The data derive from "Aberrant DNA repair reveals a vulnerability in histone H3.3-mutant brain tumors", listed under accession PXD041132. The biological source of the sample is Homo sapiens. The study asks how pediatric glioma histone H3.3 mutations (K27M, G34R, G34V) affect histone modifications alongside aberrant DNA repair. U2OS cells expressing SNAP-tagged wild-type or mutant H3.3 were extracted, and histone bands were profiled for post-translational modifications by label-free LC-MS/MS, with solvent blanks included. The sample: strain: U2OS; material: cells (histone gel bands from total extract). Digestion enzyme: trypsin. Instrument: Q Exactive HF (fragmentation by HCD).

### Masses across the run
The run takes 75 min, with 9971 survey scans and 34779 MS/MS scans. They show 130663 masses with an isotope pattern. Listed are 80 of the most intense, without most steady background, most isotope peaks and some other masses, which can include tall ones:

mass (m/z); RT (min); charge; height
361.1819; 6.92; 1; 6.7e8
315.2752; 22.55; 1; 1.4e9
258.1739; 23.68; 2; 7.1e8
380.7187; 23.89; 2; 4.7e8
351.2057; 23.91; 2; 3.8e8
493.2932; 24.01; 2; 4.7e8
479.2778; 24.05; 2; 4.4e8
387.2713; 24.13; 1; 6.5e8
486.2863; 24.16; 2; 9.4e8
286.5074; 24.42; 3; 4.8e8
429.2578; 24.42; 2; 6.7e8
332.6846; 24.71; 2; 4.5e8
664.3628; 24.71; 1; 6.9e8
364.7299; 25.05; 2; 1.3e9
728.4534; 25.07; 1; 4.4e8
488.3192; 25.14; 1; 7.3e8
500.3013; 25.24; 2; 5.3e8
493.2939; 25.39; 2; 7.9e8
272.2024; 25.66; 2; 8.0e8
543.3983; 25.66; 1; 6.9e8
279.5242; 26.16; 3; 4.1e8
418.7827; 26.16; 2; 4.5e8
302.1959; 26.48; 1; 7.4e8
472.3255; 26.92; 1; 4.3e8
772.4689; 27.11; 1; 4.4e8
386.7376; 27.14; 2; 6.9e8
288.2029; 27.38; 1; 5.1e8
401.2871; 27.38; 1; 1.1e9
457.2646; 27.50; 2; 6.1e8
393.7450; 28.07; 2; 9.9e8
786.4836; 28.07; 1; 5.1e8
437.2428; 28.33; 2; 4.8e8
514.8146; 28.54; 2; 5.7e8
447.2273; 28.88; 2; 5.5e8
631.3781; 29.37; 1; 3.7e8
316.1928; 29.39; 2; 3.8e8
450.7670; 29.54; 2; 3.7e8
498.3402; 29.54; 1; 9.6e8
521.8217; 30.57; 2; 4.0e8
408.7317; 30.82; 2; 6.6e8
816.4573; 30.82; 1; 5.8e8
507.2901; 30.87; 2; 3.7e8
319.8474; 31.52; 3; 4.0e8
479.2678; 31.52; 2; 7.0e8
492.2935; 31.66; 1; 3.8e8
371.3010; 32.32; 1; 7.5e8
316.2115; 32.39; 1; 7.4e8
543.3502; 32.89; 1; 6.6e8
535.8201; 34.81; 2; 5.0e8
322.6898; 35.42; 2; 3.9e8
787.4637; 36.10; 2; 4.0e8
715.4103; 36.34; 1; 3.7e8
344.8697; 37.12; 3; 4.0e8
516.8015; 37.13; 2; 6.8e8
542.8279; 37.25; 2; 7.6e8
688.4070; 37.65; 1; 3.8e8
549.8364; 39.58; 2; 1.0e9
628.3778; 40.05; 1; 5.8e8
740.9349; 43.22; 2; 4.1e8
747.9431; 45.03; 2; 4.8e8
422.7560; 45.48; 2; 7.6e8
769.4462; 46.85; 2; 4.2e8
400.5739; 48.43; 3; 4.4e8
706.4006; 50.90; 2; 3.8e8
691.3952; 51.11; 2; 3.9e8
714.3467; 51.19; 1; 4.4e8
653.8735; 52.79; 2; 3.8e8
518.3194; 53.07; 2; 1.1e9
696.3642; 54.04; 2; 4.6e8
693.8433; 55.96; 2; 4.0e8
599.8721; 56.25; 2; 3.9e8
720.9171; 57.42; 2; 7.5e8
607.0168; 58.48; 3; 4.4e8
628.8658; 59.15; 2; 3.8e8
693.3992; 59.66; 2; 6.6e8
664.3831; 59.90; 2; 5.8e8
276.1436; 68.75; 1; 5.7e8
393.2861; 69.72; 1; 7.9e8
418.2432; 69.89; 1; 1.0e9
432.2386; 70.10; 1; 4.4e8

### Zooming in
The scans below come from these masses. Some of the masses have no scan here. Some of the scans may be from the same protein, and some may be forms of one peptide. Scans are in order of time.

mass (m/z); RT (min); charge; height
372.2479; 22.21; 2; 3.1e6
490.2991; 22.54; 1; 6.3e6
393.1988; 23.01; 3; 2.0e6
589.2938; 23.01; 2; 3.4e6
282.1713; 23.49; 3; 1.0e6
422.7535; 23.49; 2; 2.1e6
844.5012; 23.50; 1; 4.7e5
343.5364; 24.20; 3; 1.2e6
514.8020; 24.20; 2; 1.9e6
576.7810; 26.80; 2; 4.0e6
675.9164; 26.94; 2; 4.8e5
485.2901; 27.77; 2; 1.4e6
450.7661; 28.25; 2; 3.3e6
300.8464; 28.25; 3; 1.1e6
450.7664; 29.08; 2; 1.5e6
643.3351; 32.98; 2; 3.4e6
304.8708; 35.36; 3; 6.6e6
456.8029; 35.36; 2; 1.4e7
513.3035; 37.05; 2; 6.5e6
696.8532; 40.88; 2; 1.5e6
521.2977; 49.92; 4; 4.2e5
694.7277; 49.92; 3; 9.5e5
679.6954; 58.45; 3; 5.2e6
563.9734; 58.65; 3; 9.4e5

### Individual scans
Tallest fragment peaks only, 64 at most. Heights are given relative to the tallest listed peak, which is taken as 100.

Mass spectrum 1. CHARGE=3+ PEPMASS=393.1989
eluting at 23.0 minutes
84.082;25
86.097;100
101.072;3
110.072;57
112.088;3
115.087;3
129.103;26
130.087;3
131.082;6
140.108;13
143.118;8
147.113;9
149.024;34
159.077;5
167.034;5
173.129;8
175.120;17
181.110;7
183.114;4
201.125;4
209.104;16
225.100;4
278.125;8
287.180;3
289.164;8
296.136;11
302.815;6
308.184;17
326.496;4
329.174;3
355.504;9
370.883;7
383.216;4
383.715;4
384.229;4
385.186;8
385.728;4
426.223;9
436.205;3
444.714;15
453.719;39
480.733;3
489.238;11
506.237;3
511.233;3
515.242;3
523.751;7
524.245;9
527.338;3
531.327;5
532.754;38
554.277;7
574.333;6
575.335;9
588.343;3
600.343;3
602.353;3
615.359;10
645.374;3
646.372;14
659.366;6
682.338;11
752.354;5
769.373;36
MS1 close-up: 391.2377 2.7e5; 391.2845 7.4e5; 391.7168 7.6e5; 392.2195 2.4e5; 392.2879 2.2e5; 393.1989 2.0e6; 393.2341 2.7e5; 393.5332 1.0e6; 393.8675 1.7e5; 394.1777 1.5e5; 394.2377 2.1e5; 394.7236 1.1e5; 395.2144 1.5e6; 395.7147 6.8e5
Identified fragments: immonium L/I (86.097), immonium Q (101.072), immonium H (110.072), immonium R-17 (112.088), int(SA-28) (131.082), int(SA) (159.077), a2 (173.129), y1 (175.120), int(AH-28) (181.110), b2-18 (183.114), b2 (201.125), int(AH) (209.104), int(HS) (225.100), int(SAH-18) (278.125), y2 (289.164), int(SAH) (296.136), y7(3+) (302.815), y8(3+) (326.496), y9(3+) (355.504), y6(2+) (385.186), y3 (426.223), b8-18(2+) (436.205), y7-18(2+) (444.714), y7(2+) (453.719), y8-17(2+) (480.733), y8(2+) (489.238), y9-18(2+) (523.751), y9-17(2+) (524.245), y9(2+) (532.754), y4 (554.277), y5 (682.338), y6 (769.373)
Leading candidate: ISAHSQQHNR
How sure: 99%
Also possible: none
From: Small ribosomal subunit protein bS6m (MRPS6, P82932)

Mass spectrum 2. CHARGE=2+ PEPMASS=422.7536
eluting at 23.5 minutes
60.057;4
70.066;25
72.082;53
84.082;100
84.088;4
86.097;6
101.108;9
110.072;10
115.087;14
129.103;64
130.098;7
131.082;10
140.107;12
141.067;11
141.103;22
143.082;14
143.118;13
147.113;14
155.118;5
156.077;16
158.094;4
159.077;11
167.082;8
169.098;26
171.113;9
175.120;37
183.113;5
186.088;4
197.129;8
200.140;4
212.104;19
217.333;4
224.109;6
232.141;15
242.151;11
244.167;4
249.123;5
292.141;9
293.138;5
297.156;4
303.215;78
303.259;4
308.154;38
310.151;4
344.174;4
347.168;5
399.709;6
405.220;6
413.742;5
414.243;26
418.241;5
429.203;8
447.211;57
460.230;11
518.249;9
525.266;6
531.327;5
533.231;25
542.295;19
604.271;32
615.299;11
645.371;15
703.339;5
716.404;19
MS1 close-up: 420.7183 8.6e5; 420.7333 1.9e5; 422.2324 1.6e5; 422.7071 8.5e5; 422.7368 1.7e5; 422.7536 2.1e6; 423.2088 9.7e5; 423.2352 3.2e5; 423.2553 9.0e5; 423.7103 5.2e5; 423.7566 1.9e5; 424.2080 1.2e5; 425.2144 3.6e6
Identified fragments: immonium K-17 (84.082), immonium L/I (86.097), a1 (101.108), y1-17 (158.094), y1 (175.120), b2-17 (183.113), b2 (200.140), b3-17 (297.156), y2 (303.215), parent-17(2+) (414.243), y3 (418.241), b5-17 (525.266), y4 (531.327), b5 (542.295), y5 (645.371), y6 (716.404)
Leading candidate: KANLDKR
How sure: 99%
Also possible: none
From: eIF5-mimic protein 1 (BZW2, Q9Y6E2)
Looks chimeric with: AAVAGEDGR/2 at m/z 423.21, with b2 (143.082), y2 (232.141), b3 (242.151), y3 (347.168), y5 (533.231), y6 (604.271), y7 (703.339)

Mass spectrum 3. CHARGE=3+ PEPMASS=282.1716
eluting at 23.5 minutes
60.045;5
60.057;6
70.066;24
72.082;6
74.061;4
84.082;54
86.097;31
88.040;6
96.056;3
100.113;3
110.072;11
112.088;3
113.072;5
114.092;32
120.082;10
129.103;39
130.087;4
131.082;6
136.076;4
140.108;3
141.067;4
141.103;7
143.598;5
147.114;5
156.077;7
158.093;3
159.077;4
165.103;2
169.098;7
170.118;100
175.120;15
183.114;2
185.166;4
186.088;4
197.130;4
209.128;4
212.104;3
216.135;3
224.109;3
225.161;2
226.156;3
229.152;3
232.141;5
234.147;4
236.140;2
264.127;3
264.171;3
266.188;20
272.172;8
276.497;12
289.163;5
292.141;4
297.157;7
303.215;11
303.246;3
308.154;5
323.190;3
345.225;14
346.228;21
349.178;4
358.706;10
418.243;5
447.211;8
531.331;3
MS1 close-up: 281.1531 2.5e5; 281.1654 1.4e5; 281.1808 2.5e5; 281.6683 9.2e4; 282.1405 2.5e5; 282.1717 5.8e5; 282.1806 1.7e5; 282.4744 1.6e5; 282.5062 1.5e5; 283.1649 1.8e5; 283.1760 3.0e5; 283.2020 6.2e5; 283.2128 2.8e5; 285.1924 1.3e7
The same neutral mass as scan 2, in a different charge state and at about the same time. The peaks in common include that scan's y1, y2, y3 and y4.
Identified fragments: immonium K-17 (84.082), immonium L/I (86.097), immonium D (88.040), immonium R-17 (112.088), y2-17(2+) (143.598), y1-17 (158.093), y1 (175.120), b2-17 (183.114), parent-17(3+) (276.497), b3-17 (297.157), y2 (303.215), y5(2+) (323.190), y6(2+) (358.706), y3 (418.243), y4 (531.331)
Leading candidate: KANLDKR
How sure: 99%
Also possible: none
From: eIF5-mimic protein 1 (BZW2, Q9Y6E2)

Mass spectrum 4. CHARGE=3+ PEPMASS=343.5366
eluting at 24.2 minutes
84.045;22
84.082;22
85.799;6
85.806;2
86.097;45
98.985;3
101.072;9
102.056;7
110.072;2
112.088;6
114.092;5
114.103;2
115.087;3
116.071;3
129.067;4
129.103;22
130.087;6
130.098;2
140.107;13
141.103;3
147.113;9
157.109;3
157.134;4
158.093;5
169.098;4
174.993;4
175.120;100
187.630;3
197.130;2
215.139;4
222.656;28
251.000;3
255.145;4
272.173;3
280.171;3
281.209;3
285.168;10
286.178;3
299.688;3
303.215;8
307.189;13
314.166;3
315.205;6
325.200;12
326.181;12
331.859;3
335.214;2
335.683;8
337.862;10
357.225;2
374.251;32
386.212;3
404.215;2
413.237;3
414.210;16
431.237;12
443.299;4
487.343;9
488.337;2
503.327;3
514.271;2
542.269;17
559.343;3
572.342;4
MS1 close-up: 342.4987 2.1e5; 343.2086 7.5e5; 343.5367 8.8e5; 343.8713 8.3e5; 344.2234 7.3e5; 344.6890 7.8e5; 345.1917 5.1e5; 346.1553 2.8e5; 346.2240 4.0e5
Identified fragments: immonium E-18 (84.045), immonium K-17 (84.082), immonium L/I (86.097), immonium Q (101.072), immonium E (102.056), immonium R-17 (112.088), y1-18 (157.109), y1-17 (158.093), y1 (175.120), y3(2+) (187.630), b2 (285.168), y5-17(2+) (299.688), y2 (303.215), parent-17(3+) (337.862), y3-17 (357.225), y3 (374.251), a3 (386.212), b3 (414.210), a4 (514.271), b4 (542.269)
Leading candidate: RQEQIAKR
How sure: 99%
Also possible: none
From: Small ribosomal subunit protein eS6 (RPS6, P62753)

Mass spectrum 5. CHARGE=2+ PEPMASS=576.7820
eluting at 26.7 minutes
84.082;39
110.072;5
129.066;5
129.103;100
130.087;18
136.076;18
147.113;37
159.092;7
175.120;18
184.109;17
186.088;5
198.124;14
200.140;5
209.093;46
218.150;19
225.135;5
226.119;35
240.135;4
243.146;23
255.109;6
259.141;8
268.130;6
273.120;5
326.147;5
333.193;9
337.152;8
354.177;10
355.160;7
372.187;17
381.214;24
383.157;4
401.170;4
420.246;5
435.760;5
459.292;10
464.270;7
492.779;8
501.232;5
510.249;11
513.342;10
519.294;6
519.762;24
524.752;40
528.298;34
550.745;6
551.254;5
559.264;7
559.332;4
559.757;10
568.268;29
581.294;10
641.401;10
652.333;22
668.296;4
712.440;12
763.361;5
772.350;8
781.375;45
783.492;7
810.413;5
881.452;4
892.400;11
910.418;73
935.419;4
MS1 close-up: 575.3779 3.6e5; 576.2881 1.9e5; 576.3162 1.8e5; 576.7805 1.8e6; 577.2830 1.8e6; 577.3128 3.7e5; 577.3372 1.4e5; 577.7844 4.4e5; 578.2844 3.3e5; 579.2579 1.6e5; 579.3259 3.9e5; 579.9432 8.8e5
Identified fragments: immonium K-17 (84.082), y1-18 (129.103), y1-17 (130.087), immonium Y (136.076), y1 (147.113), y2-18 (200.140), y2 (218.150), b2-18 (225.135), b2-17 (226.119), b2 (243.146), b3-18 (354.177), b3-17 (355.160), b3 (372.187), y3 (381.214), int(EEAA) (401.170), b4 (501.232), y9(2+) (519.762), parent-17(2+) (568.268), y5 (581.294), y6 (652.333), y7-18 (763.361), b7 (772.350), y7 (781.375), y8-18 (892.400), y8 (910.418), b8 (935.419)
Leading candidate: NKEEAAEYAK
How sure: 99%
Also possible: none
From: Small ribosomal subunit protein eS6 (RPS6, P62753)

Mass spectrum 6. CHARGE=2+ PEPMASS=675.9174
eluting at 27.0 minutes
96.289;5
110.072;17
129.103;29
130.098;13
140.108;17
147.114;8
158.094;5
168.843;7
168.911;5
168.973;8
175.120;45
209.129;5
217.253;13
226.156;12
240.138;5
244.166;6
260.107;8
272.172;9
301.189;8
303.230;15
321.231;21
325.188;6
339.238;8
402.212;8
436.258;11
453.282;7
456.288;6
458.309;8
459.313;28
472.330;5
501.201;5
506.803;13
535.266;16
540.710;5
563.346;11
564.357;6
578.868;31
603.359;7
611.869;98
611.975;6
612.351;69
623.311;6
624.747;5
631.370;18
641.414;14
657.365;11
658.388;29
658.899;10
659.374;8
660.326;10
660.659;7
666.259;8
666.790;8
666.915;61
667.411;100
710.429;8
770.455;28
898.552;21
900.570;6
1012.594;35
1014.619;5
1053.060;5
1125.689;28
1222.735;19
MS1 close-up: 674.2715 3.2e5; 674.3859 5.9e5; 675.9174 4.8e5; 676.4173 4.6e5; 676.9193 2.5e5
Identified fragments: y1-17 (158.094), y1 (175.120), b2-17 (209.129), b2 (226.156), y2 (272.172), b3-18 (321.231), int(PLN) (325.188), b3 (339.238), b4-17 (436.258), b4 (453.282), y3 (456.288), y8(2+) (506.803), y9(2+) (563.346), b5-17 (564.357), y10-17(2+) (603.359), y10(2+) (611.869), y5 (641.414), parent-18(2+) (666.915), parent-17(2+) (667.411), b6 (710.429), y6 (770.455), y7 (898.552), y8 (1012.594), y9 (1125.689), y10 (1222.735)
Leading candidate: KPLNKEGKK(+56.03)PR
How sure: 80%
Also possible: KPLNKEGK(+56.03)KPR, probability 10%
The doubt is over which residue is modified.
From: Small ribosomal subunit protein eS6 (RPS6, P62753)

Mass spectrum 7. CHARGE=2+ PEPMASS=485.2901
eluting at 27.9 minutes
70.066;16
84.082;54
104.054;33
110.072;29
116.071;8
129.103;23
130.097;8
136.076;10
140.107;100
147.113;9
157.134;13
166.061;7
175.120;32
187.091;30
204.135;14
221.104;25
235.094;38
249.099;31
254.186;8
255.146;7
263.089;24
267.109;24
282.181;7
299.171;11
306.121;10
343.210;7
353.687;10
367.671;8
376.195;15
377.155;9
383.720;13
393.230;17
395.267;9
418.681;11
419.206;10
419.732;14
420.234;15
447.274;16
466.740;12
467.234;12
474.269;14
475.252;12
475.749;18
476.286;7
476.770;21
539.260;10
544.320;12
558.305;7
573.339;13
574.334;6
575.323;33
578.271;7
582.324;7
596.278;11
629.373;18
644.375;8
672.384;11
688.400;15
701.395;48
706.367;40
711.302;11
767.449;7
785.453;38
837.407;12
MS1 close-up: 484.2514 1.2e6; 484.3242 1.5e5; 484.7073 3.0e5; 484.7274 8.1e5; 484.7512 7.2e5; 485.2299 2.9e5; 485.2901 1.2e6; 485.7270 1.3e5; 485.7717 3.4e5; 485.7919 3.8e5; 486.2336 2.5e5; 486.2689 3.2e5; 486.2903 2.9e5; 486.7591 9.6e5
Identified fragments: immonium P (70.066), immonium K-17 (84.082), y1-18 (129.103), y1 (147.113), a1 (157.134), y2 (204.135), a2 (254.186), b2 (282.181), y7(2+) (393.230), b3 (395.267), parent-18(2+) (476.286), y5 (575.323), y6 (688.400), y7-18 (767.449), y7 (785.453)
Leading candidate: K(+56.03)PLNKEGK
How sure: 85%
Also possible: (+56.03)-KPLNKEGK, probability 5%
The doubt is over which residue is modified.
From: Small ribosomal subunit protein eS6 (RPS6, P62753)

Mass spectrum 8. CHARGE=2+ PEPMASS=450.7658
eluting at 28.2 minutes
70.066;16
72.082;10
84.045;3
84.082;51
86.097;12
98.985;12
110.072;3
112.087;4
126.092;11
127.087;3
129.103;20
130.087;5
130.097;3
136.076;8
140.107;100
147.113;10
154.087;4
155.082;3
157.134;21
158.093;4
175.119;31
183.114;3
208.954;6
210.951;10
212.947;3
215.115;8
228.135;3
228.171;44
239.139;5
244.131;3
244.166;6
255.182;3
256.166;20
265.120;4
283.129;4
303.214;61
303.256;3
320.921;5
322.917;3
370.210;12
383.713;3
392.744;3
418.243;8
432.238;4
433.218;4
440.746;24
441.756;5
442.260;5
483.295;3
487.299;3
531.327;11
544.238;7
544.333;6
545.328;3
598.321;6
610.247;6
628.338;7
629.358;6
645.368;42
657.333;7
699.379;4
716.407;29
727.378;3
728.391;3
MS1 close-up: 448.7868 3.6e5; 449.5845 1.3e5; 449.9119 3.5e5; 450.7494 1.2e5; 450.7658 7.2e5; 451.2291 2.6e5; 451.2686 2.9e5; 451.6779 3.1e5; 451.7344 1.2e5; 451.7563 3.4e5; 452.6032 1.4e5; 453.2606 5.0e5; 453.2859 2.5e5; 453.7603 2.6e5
Against scan 3, the neutral mass is about 56.02 Da heavier. Shared peaks include scan 3's y1, y2, y3 and y4.
Identified fragments: immonium K-17 (84.082), immonium L/I (86.097), immonium R-17 (112.087), a1 (157.134), y1-17 (158.093), y1 (175.119), int(NL) (228.135), a2 (228.171), b2-17 (239.139), int(DK) (244.131), b2 (256.166), y2 (303.214), b3 (370.210), y3 (418.243), parent-17(2+) (442.260), b4 (483.295), y4 (531.327), b5 (598.321), y5-17 (628.338), y5 (645.368), y6-17 (699.379), y6 (716.407)
Leading candidate: K(+56.03)ANLDKR
How sure: 85%
Also possible: none
From: eIF5-mimic protein 1 (BZW2, Q9Y6E2)

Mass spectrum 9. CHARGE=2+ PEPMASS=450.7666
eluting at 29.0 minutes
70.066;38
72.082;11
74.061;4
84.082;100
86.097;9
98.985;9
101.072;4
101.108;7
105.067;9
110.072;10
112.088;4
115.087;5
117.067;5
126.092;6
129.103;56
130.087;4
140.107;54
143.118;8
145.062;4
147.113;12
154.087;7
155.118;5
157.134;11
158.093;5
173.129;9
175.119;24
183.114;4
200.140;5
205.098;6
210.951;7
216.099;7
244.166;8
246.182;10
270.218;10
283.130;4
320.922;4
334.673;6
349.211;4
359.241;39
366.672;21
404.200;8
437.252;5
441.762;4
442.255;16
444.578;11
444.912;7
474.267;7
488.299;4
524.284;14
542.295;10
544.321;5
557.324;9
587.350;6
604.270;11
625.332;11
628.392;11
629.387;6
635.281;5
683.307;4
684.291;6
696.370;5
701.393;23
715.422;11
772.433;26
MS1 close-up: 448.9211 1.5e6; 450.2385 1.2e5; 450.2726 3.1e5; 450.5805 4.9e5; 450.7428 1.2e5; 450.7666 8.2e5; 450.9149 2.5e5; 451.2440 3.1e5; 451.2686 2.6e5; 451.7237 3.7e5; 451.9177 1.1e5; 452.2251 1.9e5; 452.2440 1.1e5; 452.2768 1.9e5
Against scan 3, the neutral mass is about 56.03 Da heavier. The peaks in common include scan 3's y1. Moved by the same mass: that scan's y2 to 359.241, y3 to 474.267, y4 to 587.350.
Identified fragments: immonium K-17 (84.082), immonium L/I (86.097), a1 (101.108), immonium R-17 (112.088), y1-17 (158.093), y1 (175.119), b2-17 (183.114), b2 (200.140), y2 (359.241), parent-18(2+) (441.762), parent-17(2+) (442.255), y3 (474.267), b5-18 (524.284), b5 (542.295), y4 (587.350), y5 (701.393), y6 (772.433)
Leading candidate: KANLDK(+56.03)R
How sure: 90%
Also possible: none
From: eIF5-mimic protein 1 (BZW2, Q9Y6E2)

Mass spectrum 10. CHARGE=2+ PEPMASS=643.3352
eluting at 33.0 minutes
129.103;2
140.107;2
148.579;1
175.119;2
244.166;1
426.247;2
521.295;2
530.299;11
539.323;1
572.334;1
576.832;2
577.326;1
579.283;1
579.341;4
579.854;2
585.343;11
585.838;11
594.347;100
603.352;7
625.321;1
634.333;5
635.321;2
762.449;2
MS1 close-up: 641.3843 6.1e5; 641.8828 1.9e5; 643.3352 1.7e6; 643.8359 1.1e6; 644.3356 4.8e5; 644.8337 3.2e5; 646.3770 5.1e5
Identified fragments: y1-18 (129.103), b4-98 (426.247), b10-98(2+) (521.295), b5-98 (539.323), parent-98(2+) (594.347), parent-18(2+) (634.333), y7 (762.449)
Leading candidate: RLSS(+79.97)LRASTSK
How sure: 55%
Also possible: RLS(+79.97)SLRASTSK, probability 30%
The doubt is over which residue is modified.
From: Small ribosomal subunit protein eS6 (RPS6, P62753)

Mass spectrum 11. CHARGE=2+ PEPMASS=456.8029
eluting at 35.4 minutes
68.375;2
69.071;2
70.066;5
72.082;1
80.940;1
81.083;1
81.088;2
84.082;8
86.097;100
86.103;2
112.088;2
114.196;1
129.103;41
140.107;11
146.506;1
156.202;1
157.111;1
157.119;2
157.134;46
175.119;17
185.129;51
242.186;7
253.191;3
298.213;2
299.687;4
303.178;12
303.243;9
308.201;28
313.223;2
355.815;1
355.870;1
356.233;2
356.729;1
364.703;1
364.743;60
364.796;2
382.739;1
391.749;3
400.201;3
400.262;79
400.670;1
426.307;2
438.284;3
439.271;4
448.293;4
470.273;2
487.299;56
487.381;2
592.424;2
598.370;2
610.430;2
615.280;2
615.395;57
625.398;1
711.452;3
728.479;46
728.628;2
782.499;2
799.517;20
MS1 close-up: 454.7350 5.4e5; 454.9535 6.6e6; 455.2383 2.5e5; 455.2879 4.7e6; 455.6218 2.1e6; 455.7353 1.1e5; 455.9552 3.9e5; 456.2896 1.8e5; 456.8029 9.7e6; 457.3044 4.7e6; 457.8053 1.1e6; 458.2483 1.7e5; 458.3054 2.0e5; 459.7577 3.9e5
Identified fragments: immonium K-17 (84.082), immonium L/I (86.097), immonium R-17 (112.088), y1-18 (157.111), a2 (157.134), y1 (175.119), b2 (185.129), int(LK) (242.186), b3 (298.213), y4-17(2+) (299.687), y2 (303.178), y4(2+) (308.201), int(KK(+56.03)) (313.223), y5-17(2+) (356.233), y5(2+) (364.743), y6-17(2+) (391.749), y6(2+) (400.262), b4 (426.307), parent-17(2+) (448.293), y3-17 (470.273), y3 (487.299), b5-18 (592.424), y4-17 (598.370), b5 (610.430), y4 (615.395), y5-17 (711.452), y5 (728.479), y6 (799.517)
Leading candidate: IALKK(+56.03)QR
How sure: 90%
Also possible: none
From: Small ribosomal subunit protein eS6 (RPS6, P62753)

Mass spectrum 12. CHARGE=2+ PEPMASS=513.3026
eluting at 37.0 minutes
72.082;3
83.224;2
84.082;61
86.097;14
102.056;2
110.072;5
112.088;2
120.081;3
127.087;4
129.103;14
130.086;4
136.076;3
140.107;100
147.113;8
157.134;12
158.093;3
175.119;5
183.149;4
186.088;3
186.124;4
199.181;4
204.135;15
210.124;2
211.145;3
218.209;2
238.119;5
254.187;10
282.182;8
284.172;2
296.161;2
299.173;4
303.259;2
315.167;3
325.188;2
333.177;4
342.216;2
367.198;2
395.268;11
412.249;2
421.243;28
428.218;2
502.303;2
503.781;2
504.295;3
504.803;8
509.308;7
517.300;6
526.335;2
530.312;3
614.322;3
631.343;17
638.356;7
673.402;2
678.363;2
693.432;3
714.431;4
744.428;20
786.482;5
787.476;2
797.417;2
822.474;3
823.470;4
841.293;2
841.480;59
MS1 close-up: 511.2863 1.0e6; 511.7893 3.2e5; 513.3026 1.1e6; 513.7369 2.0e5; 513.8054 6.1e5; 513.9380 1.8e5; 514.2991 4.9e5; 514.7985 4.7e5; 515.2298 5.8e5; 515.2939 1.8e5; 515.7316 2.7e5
Relative to scan 7, this peptide measures about 56.02 Da heavier. Recurring here: scan 7's b2, b3, y1 and y2. Moved by the same mass, divided by the ion's charge: that scan's y5 to 631.343, y6 to 744.428, y7 to 841.480, y7(2+) to 421.243.
Identified fragments: immonium K-17 (84.082), immonium L/I (86.097), immonium E (102.056), y1-18 (129.103), y1-17 (130.086), y1 (147.113), a1 (157.134), int(PL-28) (183.149), y2-18 (186.124), y2 (204.135), int(PL) (211.145), a2 (254.187), b2 (282.182), int(NK(+56.03)) (299.173), y3-18 (315.167), int(PLN) (325.188), y3 (333.177), b3 (395.268), y7(2+) (421.243), int(NK(+56.03)E) (428.218), parent-18(2+) (504.295), b4 (509.308), y4 (517.300), y5-17 (614.322), y5 (631.343), int(PLNK(+56.03)E) (638.356), b5 (693.432), y6 (744.428), b6 (822.474), y7-18 (823.470), y7 (841.480)
Leading candidate: K(+56.03)PLNK(+56.03)EGK
How sure: 65%
Also possible: (+56.03)-KPLNK(+56.03)EGK, probability 25%
The doubt is over which residue is modified.
From: Small ribosomal subunit protein eS6 (RPS6, P62753)

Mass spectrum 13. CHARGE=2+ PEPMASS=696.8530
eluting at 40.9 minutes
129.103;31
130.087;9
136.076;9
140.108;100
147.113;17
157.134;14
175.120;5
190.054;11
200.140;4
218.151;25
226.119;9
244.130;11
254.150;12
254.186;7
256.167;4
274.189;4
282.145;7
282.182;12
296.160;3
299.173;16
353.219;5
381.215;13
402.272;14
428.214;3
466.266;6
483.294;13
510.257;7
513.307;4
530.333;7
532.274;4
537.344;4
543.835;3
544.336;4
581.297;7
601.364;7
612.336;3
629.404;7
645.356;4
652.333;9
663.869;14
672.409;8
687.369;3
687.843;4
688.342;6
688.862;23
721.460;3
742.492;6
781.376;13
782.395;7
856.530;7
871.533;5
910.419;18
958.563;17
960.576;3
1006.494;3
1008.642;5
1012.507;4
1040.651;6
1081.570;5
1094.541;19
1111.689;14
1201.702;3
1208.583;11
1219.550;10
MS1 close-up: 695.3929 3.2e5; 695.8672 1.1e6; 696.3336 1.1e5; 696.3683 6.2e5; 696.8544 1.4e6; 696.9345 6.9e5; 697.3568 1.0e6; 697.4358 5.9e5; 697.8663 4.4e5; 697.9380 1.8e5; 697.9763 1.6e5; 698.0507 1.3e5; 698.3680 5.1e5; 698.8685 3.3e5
Relative to scan 5, the neutral mass is about 240.14 Da heavier. Shared peaks include scan 5's y1, y2, y3, y5, y6, y7 and y8. Shifted by that mass: that scan's b2 to 483.294 (b3 here), b3 to 612.336 (b4 here), b7 to 1012.507 (b8 here).
Identified fragments: y1-18 (129.103), y1-17 (130.087), immonium Y (136.076), y1 (147.113), a1 (157.134), y2-18 (200.140), y2 (218.151), b2-17 (282.145), b2 (299.173), y3 (381.215), int(NK(+56.03)E) (428.214), b3-17 (466.266), b3 (483.294), y4 (510.257), y5 (581.297), b4 (612.336), y6 (652.333), parent-17(2+) (688.342), y7 (781.376), y8 (910.419), b8 (1012.507), y9 (1094.541), y10 (1208.583)
Leading candidate: K(+56.03)NK(+56.03)EEAAEYAK
How sure: 80%
Also possible: (+56.03)-KNK(+56.03)EEAAEYAK, probability 10%
The doubt is over which residue is modified.
From: Small ribosomal subunit protein eS6 (RPS6, P62753)

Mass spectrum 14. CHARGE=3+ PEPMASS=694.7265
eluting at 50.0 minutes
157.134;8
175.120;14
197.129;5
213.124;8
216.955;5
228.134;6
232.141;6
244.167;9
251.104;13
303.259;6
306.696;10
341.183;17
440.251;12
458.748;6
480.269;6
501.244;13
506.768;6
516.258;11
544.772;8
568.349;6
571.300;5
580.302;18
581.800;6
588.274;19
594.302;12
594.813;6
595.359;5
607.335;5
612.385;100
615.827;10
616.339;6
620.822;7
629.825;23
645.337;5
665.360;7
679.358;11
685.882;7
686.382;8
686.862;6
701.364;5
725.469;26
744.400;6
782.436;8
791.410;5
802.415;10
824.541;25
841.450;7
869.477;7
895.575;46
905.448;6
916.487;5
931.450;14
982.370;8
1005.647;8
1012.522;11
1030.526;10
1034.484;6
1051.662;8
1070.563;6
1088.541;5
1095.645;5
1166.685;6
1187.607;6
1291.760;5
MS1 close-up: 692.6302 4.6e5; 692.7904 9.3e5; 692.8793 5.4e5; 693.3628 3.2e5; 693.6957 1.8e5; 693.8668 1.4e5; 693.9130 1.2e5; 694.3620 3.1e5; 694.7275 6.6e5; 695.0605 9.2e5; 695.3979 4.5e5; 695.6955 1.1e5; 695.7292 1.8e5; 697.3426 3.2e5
Identified fragments: y1 (175.120), int(PV) (197.129), int(GVA) (228.134), y5(2+) (306.696), b8(2+) (458.748), b9(2+) (516.258), b10(2+) (544.772), b11(2+) (594.302), y5-17 (595.359), y5 (612.385), b5 (616.339), b12-18(2+) (620.822), b12(2+) (629.825), b13(2+) (679.358), y6 (725.469), b6 (744.400), y7 (824.541), y8 (895.575), b8 (916.487), y10 (1051.662), b10 (1088.541), y11 (1166.685), b11 (1187.607)
Leading candidate: TTRKEQTADGVAVIPVLQR
How sure: 99%
Also possible: none
From: ADP-sugar pyrophosphatase (NUDT5, Q9UKK9)

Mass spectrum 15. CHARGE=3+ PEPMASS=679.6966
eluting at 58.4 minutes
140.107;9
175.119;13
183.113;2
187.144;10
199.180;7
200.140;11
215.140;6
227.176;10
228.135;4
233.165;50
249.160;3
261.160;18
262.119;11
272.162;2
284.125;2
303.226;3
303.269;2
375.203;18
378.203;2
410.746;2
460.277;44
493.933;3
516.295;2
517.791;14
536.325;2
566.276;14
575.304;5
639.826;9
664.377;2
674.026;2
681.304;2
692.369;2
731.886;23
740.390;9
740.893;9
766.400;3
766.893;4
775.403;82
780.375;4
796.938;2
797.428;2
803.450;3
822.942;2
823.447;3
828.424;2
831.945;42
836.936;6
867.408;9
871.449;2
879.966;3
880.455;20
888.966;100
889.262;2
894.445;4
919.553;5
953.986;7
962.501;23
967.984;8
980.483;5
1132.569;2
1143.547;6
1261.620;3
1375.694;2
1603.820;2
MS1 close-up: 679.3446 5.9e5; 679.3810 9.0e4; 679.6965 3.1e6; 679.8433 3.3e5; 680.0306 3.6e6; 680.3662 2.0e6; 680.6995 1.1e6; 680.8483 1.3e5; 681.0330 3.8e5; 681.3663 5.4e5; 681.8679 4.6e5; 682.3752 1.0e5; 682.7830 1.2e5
Identified fragments: y1 (175.119), int(NL-28) (200.140), int(NL) (228.135), a2 (233.165), b2 (261.160), int(FN) (262.119), int(SK(+56.03)) (272.162), b3 (375.203), y6(2+) (410.746), y7(2+) (460.277), y8(2+) (517.791), y4 (536.325), y9(2+) (575.304), y10(2+) (639.826), y5 (664.377), parent-17(3+) (674.026), y11(2+) (731.886), y12-18(2+) (766.400), y12-17(2+) (766.893), y12(2+) (775.403), y6-17 (803.450), y13-18(2+) (822.942), y13-18(2+)+i (823.447), y13(2+) (831.945), b7-17 (871.449), y14-18(2+) (879.966), y14-17(2+) (880.455), y14(2+) (888.966), y7 (919.553), y15-17(2+) (953.986), y15(2+) (962.501), y9-17 (1132.569), y10-17 (1261.620)
Leading candidate: LFNLSK(+56.03)EDDVRQYVVR
How sure: 90%
Also possible: none
From: Small ribosomal subunit protein eS6 (RPS6, P62753)

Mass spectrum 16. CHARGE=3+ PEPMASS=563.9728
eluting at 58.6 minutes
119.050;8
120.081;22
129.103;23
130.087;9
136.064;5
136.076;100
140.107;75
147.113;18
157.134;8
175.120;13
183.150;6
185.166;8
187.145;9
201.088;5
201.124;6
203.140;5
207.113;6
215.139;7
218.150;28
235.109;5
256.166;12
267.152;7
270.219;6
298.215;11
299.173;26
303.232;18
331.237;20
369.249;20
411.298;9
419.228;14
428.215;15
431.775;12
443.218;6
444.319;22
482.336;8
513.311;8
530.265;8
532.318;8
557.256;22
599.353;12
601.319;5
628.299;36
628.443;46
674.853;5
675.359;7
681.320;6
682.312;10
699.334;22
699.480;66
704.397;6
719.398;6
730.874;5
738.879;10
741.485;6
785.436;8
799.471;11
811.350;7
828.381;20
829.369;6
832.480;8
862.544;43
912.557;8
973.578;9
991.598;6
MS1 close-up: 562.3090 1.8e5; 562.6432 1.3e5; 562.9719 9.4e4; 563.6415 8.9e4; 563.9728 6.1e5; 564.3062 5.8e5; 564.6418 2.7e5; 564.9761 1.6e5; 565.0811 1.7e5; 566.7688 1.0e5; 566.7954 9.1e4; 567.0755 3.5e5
Identified fragments: y1-18 (129.103), y1-17 (130.087), immonium Y (136.076), y1 (147.113), int(EA) (201.088), y2-17 (201.124), int(YA-28) (207.113), y2 (218.150), int(YA) (235.109), int(AK(+56.03)) (256.166), int(K(+56.03)L-28) (270.219), int(K(+56.03)L) (298.215), b2 (299.173), y3 (331.237), int(AK(+56.03)L) (369.249), int(K(+56.03)LL) (411.298), int(YAK(+56.03)) (419.228), b3 (428.215), y7(2+) (431.775), int(K(+56.03)EE) (443.218), y4 (444.319), int(AK(+56.03)LL) (482.336), int(YAK(+56.03)L) (532.318), b4 (557.256), b5 (628.299), y5 (628.443), b6-18 (681.320), b6-17 (682.312), b6 (699.334), y6 (699.480), b7-17 (811.350), b7 (828.381), y7 (862.544), y8-18 (973.578), y8 (991.598)
Leading candidate: NK(+56.03)EEAAEYAK(+56.03)LLAK
How sure: 75%
Also possible: none
From: Small ribosomal subunit protein eS6 (RPS6, P62753), if the peptide is right

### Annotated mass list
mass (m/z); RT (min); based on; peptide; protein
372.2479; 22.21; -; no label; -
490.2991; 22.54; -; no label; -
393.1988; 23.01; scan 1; ISAHSQQHNR; MRPS6
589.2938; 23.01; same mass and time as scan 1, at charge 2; ISAHSQQHNR; MRPS6
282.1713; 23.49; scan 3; KANLDKR; BZW2
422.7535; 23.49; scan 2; KANLDKR; BZW2
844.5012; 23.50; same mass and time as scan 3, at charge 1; KANLDKR; BZW2
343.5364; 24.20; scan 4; RQEQIAKR; RPS6
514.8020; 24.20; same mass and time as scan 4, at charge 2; RQEQIAKR; RPS6
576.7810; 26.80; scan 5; NKEEAAEYAK; RPS6
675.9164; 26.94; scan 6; KPLNKEGKK(+56.03)PR (site uncertain); RPS6
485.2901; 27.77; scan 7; K(+56.03)PLNKEGK (site uncertain); RPS6
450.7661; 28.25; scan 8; K(+56.03)ANLDKR; BZW2
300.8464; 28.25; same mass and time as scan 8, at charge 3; K(+56.03)ANLDKR; BZW2
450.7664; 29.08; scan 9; KANLDK(+56.03)R; BZW2
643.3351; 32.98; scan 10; RLSS(+79.97)LRASTSK (site uncertain); RPS6
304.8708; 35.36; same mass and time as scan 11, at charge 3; IALKK(+56.03)QR; RPS6
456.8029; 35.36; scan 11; IALKK(+56.03)QR; RPS6
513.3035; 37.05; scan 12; K(+56.03)PLNK(+56.03)EGK (site uncertain); RPS6
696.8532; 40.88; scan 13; K(+56.03)NK(+56.03)EEAAEYAK (site uncertain); RPS6
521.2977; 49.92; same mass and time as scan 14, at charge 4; TTRKEQTADGVAVIPVLQR; NUDT5
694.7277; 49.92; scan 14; TTRKEQTADGVAVIPVLQR; NUDT5
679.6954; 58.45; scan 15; LFNLSK(+56.03)EDDVRQYVVR; RPS6
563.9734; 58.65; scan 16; NK(+56.03)EEAAEYAK(+56.03)LLAK (uncertain); RPS6, if the peptide is right

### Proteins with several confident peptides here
- Scans 4, 5, 6, 7, 10, 11, 12, 13 and 15: 8 peptides of Small ribosomal subunit protein eS6 (RPS6, P62753). These scans cover residues 144-170, 192-198, 201-211, 224-231 and 233-243 of its 249 residues. Scan 16 may belong here too.